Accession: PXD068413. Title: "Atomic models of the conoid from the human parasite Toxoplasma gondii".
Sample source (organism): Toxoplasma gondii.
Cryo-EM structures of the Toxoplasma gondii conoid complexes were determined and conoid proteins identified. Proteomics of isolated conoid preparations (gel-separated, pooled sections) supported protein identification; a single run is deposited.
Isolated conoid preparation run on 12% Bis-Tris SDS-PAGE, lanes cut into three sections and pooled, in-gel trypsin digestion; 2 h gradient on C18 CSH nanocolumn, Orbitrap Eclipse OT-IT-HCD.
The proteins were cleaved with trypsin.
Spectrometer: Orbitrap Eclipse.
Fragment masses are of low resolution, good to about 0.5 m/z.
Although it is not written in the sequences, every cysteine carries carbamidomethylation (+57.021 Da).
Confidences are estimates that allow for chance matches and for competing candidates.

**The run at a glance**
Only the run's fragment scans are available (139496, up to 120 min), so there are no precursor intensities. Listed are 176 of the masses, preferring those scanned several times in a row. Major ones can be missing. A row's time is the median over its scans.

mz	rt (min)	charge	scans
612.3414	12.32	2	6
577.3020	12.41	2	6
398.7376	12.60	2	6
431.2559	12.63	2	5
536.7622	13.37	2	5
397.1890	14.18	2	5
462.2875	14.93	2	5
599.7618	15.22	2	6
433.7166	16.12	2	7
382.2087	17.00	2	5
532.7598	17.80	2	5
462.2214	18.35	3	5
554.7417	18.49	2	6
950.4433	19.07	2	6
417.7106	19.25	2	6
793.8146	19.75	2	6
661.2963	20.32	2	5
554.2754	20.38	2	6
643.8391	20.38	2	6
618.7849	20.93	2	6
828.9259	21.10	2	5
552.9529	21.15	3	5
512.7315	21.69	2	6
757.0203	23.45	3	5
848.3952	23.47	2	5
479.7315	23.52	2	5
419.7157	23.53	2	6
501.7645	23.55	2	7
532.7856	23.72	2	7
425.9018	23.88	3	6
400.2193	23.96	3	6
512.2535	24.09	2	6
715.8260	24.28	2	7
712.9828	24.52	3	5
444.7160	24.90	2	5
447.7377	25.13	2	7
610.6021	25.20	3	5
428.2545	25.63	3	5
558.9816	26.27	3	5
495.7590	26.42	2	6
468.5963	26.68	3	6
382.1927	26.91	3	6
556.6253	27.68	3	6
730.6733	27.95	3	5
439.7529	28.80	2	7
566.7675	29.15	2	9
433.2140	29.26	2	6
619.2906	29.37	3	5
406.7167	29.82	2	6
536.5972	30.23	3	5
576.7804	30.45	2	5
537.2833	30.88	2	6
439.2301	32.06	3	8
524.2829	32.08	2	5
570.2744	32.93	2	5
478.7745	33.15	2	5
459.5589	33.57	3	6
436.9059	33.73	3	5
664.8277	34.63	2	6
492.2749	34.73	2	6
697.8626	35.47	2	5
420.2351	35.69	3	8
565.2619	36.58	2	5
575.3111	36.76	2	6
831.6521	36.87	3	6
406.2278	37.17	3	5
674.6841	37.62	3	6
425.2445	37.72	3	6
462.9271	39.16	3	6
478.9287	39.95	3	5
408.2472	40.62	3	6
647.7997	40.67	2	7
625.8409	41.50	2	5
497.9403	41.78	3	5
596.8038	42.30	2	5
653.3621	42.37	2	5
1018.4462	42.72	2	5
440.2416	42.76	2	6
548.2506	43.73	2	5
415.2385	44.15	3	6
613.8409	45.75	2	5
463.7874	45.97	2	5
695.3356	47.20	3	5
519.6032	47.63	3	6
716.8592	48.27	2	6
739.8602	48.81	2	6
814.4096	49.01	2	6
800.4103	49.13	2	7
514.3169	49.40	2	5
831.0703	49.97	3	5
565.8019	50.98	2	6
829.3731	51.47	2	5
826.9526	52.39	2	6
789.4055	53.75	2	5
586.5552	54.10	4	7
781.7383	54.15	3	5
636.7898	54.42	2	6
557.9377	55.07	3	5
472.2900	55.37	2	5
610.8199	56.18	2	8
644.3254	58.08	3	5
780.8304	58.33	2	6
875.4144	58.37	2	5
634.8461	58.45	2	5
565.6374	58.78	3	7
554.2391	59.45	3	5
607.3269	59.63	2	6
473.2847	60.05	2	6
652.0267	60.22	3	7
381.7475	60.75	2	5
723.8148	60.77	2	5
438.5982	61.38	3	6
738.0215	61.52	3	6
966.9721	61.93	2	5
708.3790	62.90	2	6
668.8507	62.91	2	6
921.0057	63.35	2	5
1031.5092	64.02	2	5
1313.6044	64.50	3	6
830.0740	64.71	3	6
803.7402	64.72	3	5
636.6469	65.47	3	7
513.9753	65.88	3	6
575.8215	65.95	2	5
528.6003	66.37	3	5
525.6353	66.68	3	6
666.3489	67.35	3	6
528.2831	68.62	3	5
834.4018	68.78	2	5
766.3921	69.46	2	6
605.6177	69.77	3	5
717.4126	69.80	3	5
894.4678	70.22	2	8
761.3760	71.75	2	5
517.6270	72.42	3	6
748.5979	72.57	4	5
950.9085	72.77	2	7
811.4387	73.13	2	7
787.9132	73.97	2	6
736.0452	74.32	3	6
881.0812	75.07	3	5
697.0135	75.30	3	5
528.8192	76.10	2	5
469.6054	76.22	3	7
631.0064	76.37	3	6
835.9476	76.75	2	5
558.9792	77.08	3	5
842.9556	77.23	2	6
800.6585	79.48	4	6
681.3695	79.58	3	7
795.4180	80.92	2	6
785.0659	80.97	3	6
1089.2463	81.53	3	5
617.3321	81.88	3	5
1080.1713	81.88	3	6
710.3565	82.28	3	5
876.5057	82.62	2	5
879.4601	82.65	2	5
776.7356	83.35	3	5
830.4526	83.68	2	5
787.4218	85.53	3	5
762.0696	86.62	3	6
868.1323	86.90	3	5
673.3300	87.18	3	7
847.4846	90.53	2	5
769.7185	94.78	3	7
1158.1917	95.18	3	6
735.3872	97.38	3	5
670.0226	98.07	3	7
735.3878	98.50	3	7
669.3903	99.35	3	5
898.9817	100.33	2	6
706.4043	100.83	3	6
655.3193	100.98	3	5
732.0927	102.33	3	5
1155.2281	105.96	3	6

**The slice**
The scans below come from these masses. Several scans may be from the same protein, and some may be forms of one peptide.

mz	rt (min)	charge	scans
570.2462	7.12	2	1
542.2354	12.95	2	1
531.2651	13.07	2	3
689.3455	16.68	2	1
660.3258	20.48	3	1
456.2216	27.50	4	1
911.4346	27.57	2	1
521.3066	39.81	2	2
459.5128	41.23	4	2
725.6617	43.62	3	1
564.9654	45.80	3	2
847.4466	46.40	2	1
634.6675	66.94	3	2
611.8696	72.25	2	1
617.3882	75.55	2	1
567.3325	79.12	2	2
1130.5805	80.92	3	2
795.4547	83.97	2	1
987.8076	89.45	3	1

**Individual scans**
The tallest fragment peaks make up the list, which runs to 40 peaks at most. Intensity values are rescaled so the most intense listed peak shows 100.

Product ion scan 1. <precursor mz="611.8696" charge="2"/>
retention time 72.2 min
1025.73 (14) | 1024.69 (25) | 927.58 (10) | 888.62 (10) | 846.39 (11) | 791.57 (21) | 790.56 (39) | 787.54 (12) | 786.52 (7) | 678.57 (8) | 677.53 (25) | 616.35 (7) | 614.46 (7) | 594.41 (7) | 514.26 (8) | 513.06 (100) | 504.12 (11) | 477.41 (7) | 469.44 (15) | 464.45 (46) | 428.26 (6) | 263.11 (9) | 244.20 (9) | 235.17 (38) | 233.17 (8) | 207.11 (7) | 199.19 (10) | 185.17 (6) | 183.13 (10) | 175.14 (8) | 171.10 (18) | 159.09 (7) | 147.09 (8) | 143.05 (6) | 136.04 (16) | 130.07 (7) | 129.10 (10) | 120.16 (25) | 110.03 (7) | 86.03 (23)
Peaks accounted for: L/I immonium at 86.03; H immonium at 110.03; F immonium at 120.16; a2 at 171.10; y1 at 175.14; b2 at 199.19; y7 2+ at 464.45; y8 2+ at 513.06; y5 at 677.53; y5 13C at 678.57; y6 at 790.56; y6 13C at 791.57; y7 at 927.58; y8 at 1024.69; y8 13C at 1025.73
Putative IDs:
#1 VVPHLFEILR (0.99)
From: Elongation of fatty acids protein (TGME49_205350, A0A125YTU8)

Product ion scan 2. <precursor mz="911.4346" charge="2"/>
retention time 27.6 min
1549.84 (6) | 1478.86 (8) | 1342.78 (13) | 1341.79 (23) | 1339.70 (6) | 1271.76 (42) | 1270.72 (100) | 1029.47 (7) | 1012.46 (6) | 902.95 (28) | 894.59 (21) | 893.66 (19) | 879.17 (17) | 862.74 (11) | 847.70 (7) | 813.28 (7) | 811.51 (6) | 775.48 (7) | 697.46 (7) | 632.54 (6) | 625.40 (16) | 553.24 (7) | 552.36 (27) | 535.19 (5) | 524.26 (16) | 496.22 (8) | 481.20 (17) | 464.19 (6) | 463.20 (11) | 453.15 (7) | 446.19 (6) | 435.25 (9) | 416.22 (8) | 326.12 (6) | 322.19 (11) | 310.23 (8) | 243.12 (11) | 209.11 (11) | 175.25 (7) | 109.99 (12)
Peaks accounted for: H immonium at 109.99; y1 at 175.25; b2 at 243.12; b3-H2O at 326.12; b4-H2O at 463.20; b4 at 481.20; a5 at 524.26; b5 at 552.36; b5 13C at 553.24; y5 at 625.40; b6-NH3 at 632.54; b8-H2O at 775.48; y7 at 811.51; y9-NH3 at 1012.46; y9 at 1029.47; y12 at 1270.72; y12 13C at 1271.76; y13 at 1341.79; y13 13C at 1342.78; y14 at 1478.86
Putative IDs:
#1 NQTHAPSGAFADELHAR (0.99)
From: BOS complex subunit NCLN (TGME49_231130, S8EZY4)

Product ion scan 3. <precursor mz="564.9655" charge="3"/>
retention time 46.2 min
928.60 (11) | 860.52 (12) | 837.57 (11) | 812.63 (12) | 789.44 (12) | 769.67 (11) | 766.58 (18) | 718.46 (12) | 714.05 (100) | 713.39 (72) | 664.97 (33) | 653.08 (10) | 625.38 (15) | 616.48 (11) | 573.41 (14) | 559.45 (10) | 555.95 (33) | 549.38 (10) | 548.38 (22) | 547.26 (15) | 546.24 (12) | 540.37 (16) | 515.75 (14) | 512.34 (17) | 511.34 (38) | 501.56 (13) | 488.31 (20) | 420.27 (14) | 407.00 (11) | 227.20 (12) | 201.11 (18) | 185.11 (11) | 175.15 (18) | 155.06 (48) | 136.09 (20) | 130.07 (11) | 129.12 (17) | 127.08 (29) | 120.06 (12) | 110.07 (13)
Peaks accounted for: H immonium at 110.07; F immonium at 120.06; a2 at 127.08; b2 at 155.06; y1 at 175.15; y4 at 420.27; b10 2+ at 488.31; y16 3+ at 546.24; y5 at 548.38; y12 2+ at 616.48; y13 2+ at 664.97; y14 2+ at 713.39; y7 at 718.46; y8 at 789.44; y9 at 860.52
Putative IDs:
#1 GPLPPSHFAAGLQSASR (0.99)
From: BOS complex subunit NCLN (TGME49_231130, S8EZY4)

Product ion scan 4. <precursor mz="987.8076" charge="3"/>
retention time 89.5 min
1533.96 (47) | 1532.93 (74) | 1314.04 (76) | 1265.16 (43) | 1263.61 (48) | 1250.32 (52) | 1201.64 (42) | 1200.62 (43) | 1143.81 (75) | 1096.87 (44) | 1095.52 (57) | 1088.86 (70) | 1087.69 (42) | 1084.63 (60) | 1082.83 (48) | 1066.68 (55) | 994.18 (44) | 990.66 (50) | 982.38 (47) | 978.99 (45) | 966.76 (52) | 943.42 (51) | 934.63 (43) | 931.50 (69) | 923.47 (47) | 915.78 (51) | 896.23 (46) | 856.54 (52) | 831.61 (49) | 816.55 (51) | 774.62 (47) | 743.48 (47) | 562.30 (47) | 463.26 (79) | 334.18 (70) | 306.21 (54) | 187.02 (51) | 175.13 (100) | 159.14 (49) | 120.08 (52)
Peaks accounted for: no assignments
Putative IDs: no peptide assigned

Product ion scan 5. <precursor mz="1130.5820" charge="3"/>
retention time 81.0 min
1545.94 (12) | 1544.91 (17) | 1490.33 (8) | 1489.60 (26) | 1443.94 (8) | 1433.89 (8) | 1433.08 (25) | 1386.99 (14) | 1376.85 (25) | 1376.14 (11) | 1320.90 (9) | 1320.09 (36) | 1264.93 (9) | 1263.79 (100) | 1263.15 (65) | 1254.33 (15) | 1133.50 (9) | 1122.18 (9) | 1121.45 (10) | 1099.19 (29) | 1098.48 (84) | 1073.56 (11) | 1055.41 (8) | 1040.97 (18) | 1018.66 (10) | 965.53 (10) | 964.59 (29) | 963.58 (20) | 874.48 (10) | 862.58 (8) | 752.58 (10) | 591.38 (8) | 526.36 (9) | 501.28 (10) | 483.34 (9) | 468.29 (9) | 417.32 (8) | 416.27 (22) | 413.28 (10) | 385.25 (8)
Peaks accounted for: a4 at 385.25; b4 at 413.28; b5 at 526.36; y5 at 591.38; b7 at 752.58; y9 at 1018.66; y10 at 1133.50; y24-H2O 2+ at 1254.33; y24 2+ at 1263.15; y25 2+ at 1320.09; y26 2+ at 1376.14; y27 2+ at 1433.08; b28 2+ at 1443.94; y28 2+ at 1489.60
Putative IDs:
#1 AQNVLLLLPPRAPEETGESGALDEAQVSEAER (0.90)
From: BOS complex subunit NCLN (TGME49_231130, S8EZY4)

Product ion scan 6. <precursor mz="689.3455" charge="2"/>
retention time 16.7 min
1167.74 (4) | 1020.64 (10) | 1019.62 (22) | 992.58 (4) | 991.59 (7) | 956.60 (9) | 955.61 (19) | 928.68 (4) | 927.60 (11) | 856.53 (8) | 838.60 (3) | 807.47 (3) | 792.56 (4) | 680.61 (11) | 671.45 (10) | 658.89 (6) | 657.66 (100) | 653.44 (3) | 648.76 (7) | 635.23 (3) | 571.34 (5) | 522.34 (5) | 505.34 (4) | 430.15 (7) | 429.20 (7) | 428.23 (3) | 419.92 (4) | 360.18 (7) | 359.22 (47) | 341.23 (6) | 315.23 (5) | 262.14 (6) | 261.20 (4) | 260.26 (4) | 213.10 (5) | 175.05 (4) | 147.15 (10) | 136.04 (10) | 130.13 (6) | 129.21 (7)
Peaks accounted for: Y immonium at 136.04; y1 at 147.15; y2 at 262.14; y3-H2O at 341.23; y3 at 359.22; y3 13C at 360.18; y4-NH3 at 505.34; y4 at 522.34; b5 at 571.34; parent-H2O 2+ at 680.61; y7 at 807.47; b8-H2O at 838.60; b8 at 856.53; a9 at 991.59; b9 at 1019.62; b9 13C at 1020.64
Putative IDs:
#1 RPLGM[+15.9949]PSTYPDK (0.90)
From: Elongation of fatty acids protein (TGME49_205350, A0A125YTU8)

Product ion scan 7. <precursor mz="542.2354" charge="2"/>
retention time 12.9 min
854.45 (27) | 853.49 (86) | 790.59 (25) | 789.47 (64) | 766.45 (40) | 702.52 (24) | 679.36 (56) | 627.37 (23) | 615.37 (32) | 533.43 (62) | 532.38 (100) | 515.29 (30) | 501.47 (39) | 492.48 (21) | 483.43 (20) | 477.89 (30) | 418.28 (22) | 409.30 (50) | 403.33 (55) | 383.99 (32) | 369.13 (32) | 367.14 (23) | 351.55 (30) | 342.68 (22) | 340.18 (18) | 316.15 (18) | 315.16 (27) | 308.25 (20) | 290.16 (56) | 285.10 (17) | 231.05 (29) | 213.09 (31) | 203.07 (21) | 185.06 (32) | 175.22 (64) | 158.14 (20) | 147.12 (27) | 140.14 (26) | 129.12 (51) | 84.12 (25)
Peaks accounted for: y1-NH3 at 158.14; y1 at 175.22; a2 at 203.07; b2-H2O at 213.09; b2 at 231.05; y2 or a3 at 290.16; y5 2+ at 340.18; y6 2+ at 383.99; y3 at 403.33; y7-H2O 2+ at 418.28; y8 2+ at 477.89; y4-NH3 at 515.29; y4 at 532.38; y5 at 679.36; y6 at 766.45; y7 at 853.49; y7 13C at 854.45
Putative IDs:
#1 ETSSM[+15.9949]ELDR (0.99)
From: Elongation of fatty acids protein (TGME49_205350, A0A125YTU8)

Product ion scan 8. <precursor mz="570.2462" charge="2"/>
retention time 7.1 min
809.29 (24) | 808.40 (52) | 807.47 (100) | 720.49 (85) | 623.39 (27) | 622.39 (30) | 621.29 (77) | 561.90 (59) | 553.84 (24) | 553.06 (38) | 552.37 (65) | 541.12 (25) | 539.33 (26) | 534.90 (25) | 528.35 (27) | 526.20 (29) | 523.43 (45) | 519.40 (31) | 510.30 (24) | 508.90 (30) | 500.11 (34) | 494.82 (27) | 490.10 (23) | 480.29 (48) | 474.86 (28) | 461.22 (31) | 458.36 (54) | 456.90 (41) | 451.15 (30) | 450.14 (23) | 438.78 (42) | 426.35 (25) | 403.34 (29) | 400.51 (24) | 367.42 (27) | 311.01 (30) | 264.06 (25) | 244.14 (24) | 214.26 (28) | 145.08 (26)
Peaks accounted for: b2 at 145.08; b3-H2O at 214.26; y2 at 244.14; y4 at 461.22; b6 at 519.40; y5 at 621.29; y5 13C at 622.39; y6 at 720.49; y7 at 807.47; y7 13C at 808.40
Putative IDs:
#1 GSSTSVCGCPK (0.99)
From: Pyrophosphate--fructose 6-phosphate 1-phosphotransferase (PFKII, A0A125YKV6)

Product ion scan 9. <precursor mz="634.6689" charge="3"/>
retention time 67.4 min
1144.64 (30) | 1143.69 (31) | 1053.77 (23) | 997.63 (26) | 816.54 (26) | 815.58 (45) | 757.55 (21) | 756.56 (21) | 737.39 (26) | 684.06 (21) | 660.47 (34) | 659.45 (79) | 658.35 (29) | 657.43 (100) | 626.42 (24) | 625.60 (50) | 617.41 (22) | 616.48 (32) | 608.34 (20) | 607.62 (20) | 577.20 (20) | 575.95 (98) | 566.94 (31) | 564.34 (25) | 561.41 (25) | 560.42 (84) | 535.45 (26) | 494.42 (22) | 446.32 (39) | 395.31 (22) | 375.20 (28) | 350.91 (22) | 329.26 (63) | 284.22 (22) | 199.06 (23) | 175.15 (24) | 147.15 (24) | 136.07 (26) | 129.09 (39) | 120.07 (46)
Peaks accounted for: no assignments
Putative IDs: unknown

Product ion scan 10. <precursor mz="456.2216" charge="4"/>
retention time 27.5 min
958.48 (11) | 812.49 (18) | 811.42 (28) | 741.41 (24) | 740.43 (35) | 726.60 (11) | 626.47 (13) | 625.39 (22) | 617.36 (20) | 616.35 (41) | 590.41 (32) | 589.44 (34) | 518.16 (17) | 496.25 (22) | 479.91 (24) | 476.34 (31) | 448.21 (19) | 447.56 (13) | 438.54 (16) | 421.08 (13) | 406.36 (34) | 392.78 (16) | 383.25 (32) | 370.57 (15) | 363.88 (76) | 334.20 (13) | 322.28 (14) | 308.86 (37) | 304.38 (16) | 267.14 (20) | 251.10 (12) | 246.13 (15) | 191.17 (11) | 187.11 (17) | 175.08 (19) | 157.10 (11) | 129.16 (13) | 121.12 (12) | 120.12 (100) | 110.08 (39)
Same neutral mass as scan 2, in a different charge state and at about the same time. The peaks in common include that scan's y1, y5 and y7.
Peaks accounted for: H immonium at 110.08; F immonium at 120.12; y1-H2O at 157.10; y1 at 175.08; y2 at 246.13; y3 at 383.25; y7 2+ at 406.36; y13 3+ at 448.21; y8 2+ at 479.91; y4 at 496.25; y5 at 625.39; y6 at 740.43; y7 at 811.42; y7 13C at 812.49; y8 at 958.48
Putative IDs:
#1 NQTHAPSGAFADELHAR (0.99)
From: BOS complex subunit NCLN (TGME49_231130, S8EZY4)

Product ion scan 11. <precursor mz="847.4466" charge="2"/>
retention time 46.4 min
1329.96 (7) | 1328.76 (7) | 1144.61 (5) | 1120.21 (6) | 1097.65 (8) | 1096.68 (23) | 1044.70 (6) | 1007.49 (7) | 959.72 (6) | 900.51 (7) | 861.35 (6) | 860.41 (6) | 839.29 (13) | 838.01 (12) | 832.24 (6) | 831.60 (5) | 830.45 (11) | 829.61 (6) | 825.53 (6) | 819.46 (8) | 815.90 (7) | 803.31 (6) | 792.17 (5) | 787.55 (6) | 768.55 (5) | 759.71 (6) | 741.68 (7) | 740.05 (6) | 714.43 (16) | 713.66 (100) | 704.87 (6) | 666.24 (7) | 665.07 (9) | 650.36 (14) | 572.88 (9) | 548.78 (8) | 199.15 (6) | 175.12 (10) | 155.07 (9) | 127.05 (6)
Peaks accounted for: a2 at 127.05; b2 at 155.07; y1 at 175.12; y11 2+ at 572.88; y13 2+ at 665.07; y14 2+ at 713.66; parent-H2O 2+ at 838.01; y9 at 860.41; y10 at 1007.49; y11 at 1144.61; y13 at 1328.76
Putative IDs:
#1 GPLPPSHFAAGLQSASR as its M+1 isotope (0.99)
From: BOS complex subunit NCLN (TGME49_231130, S8EZY4)

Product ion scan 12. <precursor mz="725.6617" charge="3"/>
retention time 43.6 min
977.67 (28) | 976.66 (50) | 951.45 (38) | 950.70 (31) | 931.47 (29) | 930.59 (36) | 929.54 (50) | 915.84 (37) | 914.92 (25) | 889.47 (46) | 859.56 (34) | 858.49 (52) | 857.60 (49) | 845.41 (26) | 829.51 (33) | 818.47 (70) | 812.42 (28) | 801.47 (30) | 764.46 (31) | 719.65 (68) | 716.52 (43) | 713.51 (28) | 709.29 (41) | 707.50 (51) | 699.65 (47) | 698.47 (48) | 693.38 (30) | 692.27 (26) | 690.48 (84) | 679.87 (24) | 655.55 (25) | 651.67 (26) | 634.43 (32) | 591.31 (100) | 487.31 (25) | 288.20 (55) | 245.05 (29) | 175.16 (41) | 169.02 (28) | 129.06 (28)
Peaks accounted for: b2 at 169.02; y1 at 175.16; y4-NH3 at 487.31; y5 at 591.31; y6 at 690.48; parent-H2O 3+ at 719.65; b8 at 801.47; y7 at 818.47; b9 at 858.49; b9 13C at 859.56; y8 at 889.47; b10 at 929.54; b10 13C at 930.59
Putative IDs:
#1 APEETGESGALDEAQVSEAER (0.90)
From: BOS complex subunit NCLN (TGME49_231130, S8EZY4)

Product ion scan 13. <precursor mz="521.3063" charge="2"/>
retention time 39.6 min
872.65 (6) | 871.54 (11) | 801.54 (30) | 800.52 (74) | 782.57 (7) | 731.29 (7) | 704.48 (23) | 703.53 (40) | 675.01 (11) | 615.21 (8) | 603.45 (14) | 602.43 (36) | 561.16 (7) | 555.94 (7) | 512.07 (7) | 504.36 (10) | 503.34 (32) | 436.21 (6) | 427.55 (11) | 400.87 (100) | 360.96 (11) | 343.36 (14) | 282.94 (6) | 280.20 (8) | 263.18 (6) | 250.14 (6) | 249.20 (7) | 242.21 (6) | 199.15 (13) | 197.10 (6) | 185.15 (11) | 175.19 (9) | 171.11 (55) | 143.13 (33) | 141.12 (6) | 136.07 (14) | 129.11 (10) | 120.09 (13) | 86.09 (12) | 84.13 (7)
Peaks accounted for: L/I immonium at 86.09; a2 at 143.13; b2 at 171.11; y1 at 175.19; b3 at 242.21; y6-H2O 2+ at 343.36; y7 2+ at 400.87; y8 2+ at 436.21; y4 at 503.34; y4 13C at 504.36; y5 at 602.43; y5 13C at 603.45; y6 at 703.53; y6 13C at 704.48; y7-H2O at 782.57; y7 at 800.52; y7 13C at 801.54; y8 at 871.54; y8 13C at 872.65
Putative IDs:
#1 GLAPTVSIQR (0.99)
From: BOS complex subunit NCLN (TGME49_231130, S8EZY4)

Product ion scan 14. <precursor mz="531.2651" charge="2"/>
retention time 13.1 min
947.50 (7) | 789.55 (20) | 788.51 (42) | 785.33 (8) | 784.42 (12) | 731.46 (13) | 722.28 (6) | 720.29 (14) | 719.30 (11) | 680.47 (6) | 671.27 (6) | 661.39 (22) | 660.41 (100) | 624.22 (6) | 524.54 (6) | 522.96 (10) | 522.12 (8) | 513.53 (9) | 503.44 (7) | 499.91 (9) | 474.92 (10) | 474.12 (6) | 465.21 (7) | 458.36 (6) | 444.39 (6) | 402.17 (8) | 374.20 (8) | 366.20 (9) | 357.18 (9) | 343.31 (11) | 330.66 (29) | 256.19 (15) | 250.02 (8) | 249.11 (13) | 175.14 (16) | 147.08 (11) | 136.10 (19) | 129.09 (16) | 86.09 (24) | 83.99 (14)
Peaks accounted for: a2 at 147.08; b2 or y1 at 175.14; b3-H2O at 256.19; y6 2+ at 330.66; y7 2+ at 366.20; b5 at 402.17; y9 2+ at 444.39; y6 at 660.41; y6 13C at 661.39; b8 at 671.27; y7 at 731.46; y8 at 788.51; y8 13C at 789.55
Putative IDs:
#1 SSVGAPATESR (0.99)
From: Uncharacterized protein (TGME49_212725, A0A125YG66)

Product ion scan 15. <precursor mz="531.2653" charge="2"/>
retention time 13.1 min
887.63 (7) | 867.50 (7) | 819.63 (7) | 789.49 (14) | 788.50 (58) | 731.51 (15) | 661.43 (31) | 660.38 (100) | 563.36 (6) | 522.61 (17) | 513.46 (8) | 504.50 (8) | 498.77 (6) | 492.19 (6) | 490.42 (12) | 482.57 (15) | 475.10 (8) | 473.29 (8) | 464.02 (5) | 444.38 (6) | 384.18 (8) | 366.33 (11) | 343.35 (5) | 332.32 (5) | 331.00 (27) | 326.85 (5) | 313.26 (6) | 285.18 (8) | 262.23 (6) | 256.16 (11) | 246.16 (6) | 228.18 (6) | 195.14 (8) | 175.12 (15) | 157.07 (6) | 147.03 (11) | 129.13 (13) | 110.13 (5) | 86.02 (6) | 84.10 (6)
Same precursor as scan 14 and at about the same time. Recurring here: that scan's y6, y7, y7 2+, y8 and y9 2+.
Peaks accounted for: a2 at 147.03; b2 or y1 at 175.12; a3 at 246.16; b3-H2O at 256.16; y2 at 262.23; b4-H2O at 313.26; y6 2+ or b4 at 331.00; y7 2+ at 366.33; b5-H2O at 384.18; y9 2+ at 444.38; y4 at 492.19; parent-H2O 2+ at 522.61; y5 at 563.36; y6 at 660.38; y6 13C at 661.43; y7 at 731.51; y8 at 788.50; y8 13C at 789.49
Putative IDs:
#1 SSVGAPATESR (0.99)
From: Uncharacterized protein (TGME49_212725, A0A125YG66)

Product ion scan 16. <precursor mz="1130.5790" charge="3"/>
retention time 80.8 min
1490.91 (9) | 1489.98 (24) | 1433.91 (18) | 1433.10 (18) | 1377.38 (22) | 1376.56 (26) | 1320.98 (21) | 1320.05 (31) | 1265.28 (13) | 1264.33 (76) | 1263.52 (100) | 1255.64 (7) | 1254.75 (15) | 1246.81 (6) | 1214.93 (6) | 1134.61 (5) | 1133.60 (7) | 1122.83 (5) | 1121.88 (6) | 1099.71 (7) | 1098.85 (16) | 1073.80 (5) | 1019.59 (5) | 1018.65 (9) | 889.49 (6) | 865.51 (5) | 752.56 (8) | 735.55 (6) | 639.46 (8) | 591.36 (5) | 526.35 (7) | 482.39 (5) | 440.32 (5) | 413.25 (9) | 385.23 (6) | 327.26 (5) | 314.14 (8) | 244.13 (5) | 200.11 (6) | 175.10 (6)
The same precursor as scan 5 and at about the same time. The peaks in common include scan 5's b7, y5, y9, y10, y24 2+, y25 2+, y26 2+ and y27 2+.
Peaks accounted for: y1 at 175.10; b2 at 200.11; b3 at 314.14; a4 at 385.23; b4 at 413.25; b5 at 526.35; y5 at 591.36; b6 at 639.46; b7-NH3 at 735.55; b7 at 752.56; b8 at 865.51; y8 at 889.49; y9 at 1018.65; y9 13C at 1019.59; y10 at 1133.60; y10 13C at 1134.61; y23 2+ at 1214.93; y11 at 1246.81; y24 2+ at 1263.52; y25 2+ at 1320.05; y26 2+ at 1376.56; y27 2+ at 1433.10
Putative IDs:
#1 AQNVLLLLPPRAPEETGESGALDEAQVSEAER (0.90)
From: BOS complex subunit NCLN (TGME49_231130, S8EZY4)

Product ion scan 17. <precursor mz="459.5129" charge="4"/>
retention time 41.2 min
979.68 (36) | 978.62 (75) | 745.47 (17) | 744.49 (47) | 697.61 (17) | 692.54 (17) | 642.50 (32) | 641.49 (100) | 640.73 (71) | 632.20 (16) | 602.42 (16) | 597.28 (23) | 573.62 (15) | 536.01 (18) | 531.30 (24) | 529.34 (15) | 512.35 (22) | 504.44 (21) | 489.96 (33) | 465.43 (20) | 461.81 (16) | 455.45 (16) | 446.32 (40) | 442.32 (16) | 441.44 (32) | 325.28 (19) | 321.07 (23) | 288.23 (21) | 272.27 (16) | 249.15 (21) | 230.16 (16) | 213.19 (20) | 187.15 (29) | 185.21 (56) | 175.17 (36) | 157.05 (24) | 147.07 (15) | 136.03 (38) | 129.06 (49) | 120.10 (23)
Peaks accounted for: y1 at 175.17; a2 at 185.21; b2 at 213.19; y8 2+ at 441.44; parent-H2O 4+ at 455.45; y13 3+ at 465.43; y9 2+ at 489.96; y11 2+ at 597.28; b14 2+ or y12-H2O 2+ at 632.20; y12 2+ at 640.73; y13 2+ at 697.61; y7 at 744.49; y7 13C at 745.47; y9 at 978.62; y9 13C at 979.68
Putative IDs:
#1 VIAGTLSSKPHGGGLWVR (0.99)
From: BOS complex subunit NCLN (TGME49_231130, S8EZY4)

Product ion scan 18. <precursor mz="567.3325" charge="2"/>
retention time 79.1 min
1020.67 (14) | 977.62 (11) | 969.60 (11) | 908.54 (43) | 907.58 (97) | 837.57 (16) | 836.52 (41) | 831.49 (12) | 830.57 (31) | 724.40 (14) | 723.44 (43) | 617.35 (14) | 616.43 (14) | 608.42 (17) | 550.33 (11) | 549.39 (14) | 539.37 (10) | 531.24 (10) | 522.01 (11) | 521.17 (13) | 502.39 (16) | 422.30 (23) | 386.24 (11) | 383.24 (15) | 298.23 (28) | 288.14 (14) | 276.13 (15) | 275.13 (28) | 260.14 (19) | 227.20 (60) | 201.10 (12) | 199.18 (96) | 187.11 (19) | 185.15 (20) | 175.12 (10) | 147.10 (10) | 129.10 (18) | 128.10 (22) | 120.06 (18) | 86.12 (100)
Peaks accounted for: F immonium at 120.06; y1 at 147.10; y2-NH3 at 187.11; a2 at 199.18; b2 at 227.20; y3 at 275.13; b3 at 298.23; y4 at 422.30; y6 at 608.42; y7 at 723.44; y7 13C at 724.40; y8 at 836.52; y8 13C at 837.57; y9 at 907.58; y9 13C at 908.54; b10-H2O at 969.60; y10 at 1020.67
Putative IDs:
#1 LLALDSVFAGK (0.99)
From: Uncharacterized protein (TGME49_256010, S8F6Q8)

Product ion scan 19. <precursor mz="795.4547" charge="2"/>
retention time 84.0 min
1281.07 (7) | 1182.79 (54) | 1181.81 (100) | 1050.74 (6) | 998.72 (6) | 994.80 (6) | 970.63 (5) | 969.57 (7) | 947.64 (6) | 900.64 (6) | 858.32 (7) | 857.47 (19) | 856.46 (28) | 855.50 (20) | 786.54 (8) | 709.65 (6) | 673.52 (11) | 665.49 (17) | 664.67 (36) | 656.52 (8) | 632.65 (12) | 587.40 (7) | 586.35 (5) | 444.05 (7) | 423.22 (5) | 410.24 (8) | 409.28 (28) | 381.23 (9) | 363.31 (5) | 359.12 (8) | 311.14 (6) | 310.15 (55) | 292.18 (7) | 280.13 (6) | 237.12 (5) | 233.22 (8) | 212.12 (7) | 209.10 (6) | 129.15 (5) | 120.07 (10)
Peaks accounted for: b3-H2O at 292.18; b3 at 310.15; a4 at 381.23; b4 at 409.28; b4 13C at 410.24; y13 2+ at 709.65; parent-H2O 2+ at 786.54; y11 at 1181.81; y11 13C at 1182.79
Putative IDs:
#1 ATHVPVALVDALLDR (0.90)
From: BOS complex subunit NCLN (TGME49_231130, S8EZY4)

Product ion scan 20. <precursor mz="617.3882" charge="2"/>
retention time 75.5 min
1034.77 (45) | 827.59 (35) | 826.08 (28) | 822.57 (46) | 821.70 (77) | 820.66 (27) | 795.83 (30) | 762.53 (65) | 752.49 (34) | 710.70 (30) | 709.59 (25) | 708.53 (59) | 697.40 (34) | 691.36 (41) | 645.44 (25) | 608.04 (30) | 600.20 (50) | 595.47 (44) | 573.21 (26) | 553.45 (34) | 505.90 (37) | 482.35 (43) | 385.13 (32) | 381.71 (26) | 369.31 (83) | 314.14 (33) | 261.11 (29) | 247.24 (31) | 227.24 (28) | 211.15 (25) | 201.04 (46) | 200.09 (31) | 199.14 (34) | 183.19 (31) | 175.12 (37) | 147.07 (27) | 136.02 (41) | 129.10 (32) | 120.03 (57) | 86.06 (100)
Compared with scan 16, this peptide measures about 2155.95 Da lighter. Shared peaks include scan 16's b3, b7 and y1.
Peaks accounted for: L/I immonium at 86.06; y1 at 175.12; b3 at 314.14; y3 at 369.31; y4 at 482.35; y5 at 595.47; y6 at 708.53; y6 13C at 709.59; b7 at 752.49; y7 at 821.70; y7 13C at 822.57; y9 at 1034.77
Putative IDs:
#1 AQNVLLLLPPR (0.99)
From: BOS complex subunit NCLN (TGME49_231130, S8EZY4)

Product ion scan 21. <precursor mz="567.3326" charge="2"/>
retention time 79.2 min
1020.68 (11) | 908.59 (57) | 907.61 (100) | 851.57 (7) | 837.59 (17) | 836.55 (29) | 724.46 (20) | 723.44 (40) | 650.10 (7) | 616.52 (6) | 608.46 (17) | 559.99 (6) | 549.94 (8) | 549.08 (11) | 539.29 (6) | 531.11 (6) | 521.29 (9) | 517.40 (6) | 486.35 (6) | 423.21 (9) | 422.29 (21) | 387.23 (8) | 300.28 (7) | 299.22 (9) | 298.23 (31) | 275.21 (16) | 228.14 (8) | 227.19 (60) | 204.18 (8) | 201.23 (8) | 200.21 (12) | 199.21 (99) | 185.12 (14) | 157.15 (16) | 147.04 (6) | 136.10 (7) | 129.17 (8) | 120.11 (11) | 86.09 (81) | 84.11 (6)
The same precursor as scan 18 and at about the same time. Shared peaks include scan 18's y1, y3, y4, y6, y7, y8, y9 and y10.
Peaks accounted for: F immonium at 120.11; y1-H2O at 129.17; y1 at 147.04; a2 at 199.21; y2 at 204.18; b2 at 227.19; y3 at 275.21; b3 at 298.23; y4 at 422.29; y5 at 521.29; y6 at 608.46; y7 at 723.44; y7 13C at 724.46; y8 at 836.55; y8 13C at 837.59; y9 at 907.61; y9 13C at 908.59; y10 at 1020.68
Putative IDs:
#1 LLALDSVFAGK (0.99)
From: Uncharacterized protein (TGME49_256010, S8F6Q8)

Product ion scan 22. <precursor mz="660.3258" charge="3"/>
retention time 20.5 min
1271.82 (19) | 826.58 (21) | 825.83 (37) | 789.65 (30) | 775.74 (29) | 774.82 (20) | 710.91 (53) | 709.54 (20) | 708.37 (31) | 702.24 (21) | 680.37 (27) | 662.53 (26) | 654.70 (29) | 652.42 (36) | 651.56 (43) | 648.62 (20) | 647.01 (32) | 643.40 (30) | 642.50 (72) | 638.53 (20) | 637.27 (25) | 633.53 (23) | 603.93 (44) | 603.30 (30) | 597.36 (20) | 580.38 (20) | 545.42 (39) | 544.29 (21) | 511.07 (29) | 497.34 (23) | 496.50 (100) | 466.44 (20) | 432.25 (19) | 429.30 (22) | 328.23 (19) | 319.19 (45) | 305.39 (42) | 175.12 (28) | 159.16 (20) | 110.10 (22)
Peaks accounted for: y1 at 175.12; y6 2+ at 319.19; y5 at 580.38; y6 at 637.27; y12 2+ at 638.53; parent-H2O 3+ at 654.70; y13 2+ at 702.24; y7 at 708.37; b12 at 1271.82
Putative IDs:
#1 TSSGSRQTRGRPAGACSSR (0.40)
#2 RNQTHAPSGAFADELHAR as its M+1 isotope (0.15)
The fragments do not clearly separate these candidates.

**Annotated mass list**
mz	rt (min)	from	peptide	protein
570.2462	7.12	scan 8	GSSTSVCGCPK	PFKII
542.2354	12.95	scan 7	ETSSM[+15.9949]ELDR	Elongation of fatty acids protein (A0A125YTU8)
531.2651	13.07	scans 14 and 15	SSVGAPATESR	Uncharacterized protein (A0A125YG66)
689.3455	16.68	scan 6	RPLGM[+15.9949]PSTYPDK	Elongation of fatty acids protein (A0A125YTU8)
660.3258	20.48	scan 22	TSSGSRQTRGRPAGACSSR (only a guess)	-
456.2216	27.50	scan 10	NQTHAPSGAFADELHAR	BOS complex subunit NCLN (S8EZY4)
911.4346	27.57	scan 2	NQTHAPSGAFADELHAR	BOS complex subunit NCLN (S8EZY4)
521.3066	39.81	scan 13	GLAPTVSIQR	BOS complex subunit NCLN (S8EZY4)
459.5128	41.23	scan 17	VIAGTLSSKPHGGGLWVR	BOS complex subunit NCLN (S8EZY4)
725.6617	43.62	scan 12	APEETGESGALDEAQVSEAER	BOS complex subunit NCLN (S8EZY4)
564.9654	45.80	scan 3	GPLPPSHFAAGLQSASR	BOS complex subunit NCLN (S8EZY4)
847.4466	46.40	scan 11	GPLPPSHFAAGLQSASR as its M+1 isotope	BOS complex subunit NCLN (S8EZY4)
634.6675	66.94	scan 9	unassigned	-
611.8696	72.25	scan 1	VVPHLFEILR	Elongation of fatty acids protein (A0A125YTU8)
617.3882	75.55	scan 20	AQNVLLLLPPR	BOS complex subunit NCLN (S8EZY4)
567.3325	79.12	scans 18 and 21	LLALDSVFAGK	Uncharacterized protein (S8F6Q8)
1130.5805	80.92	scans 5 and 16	AQNVLLLLPPRAPEETGESGALDEAQVSEAER	BOS complex subunit NCLN (S8EZY4)
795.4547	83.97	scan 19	ATHVPVALVDALLDR	BOS complex subunit NCLN (S8EZY4)
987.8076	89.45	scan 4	unassigned	-

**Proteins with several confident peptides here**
- Scans 1, 6 and 7: 3 peptides of Elongation of fatty acids protein (TGME49_205350, A0A125YTU8). These scans cover residues 5-25 and 112-121 of its 318 residues.
- Scans 2, 3, 5, 10, 11, 12, 13, 16, 17, 19 and 20: 8 peptides of BOS complex subunit NCLN (TGME49_231130, S8EZY4). These scans cover residues 177-223, 285-311, 505-522 and 602-618 of its 711 residues.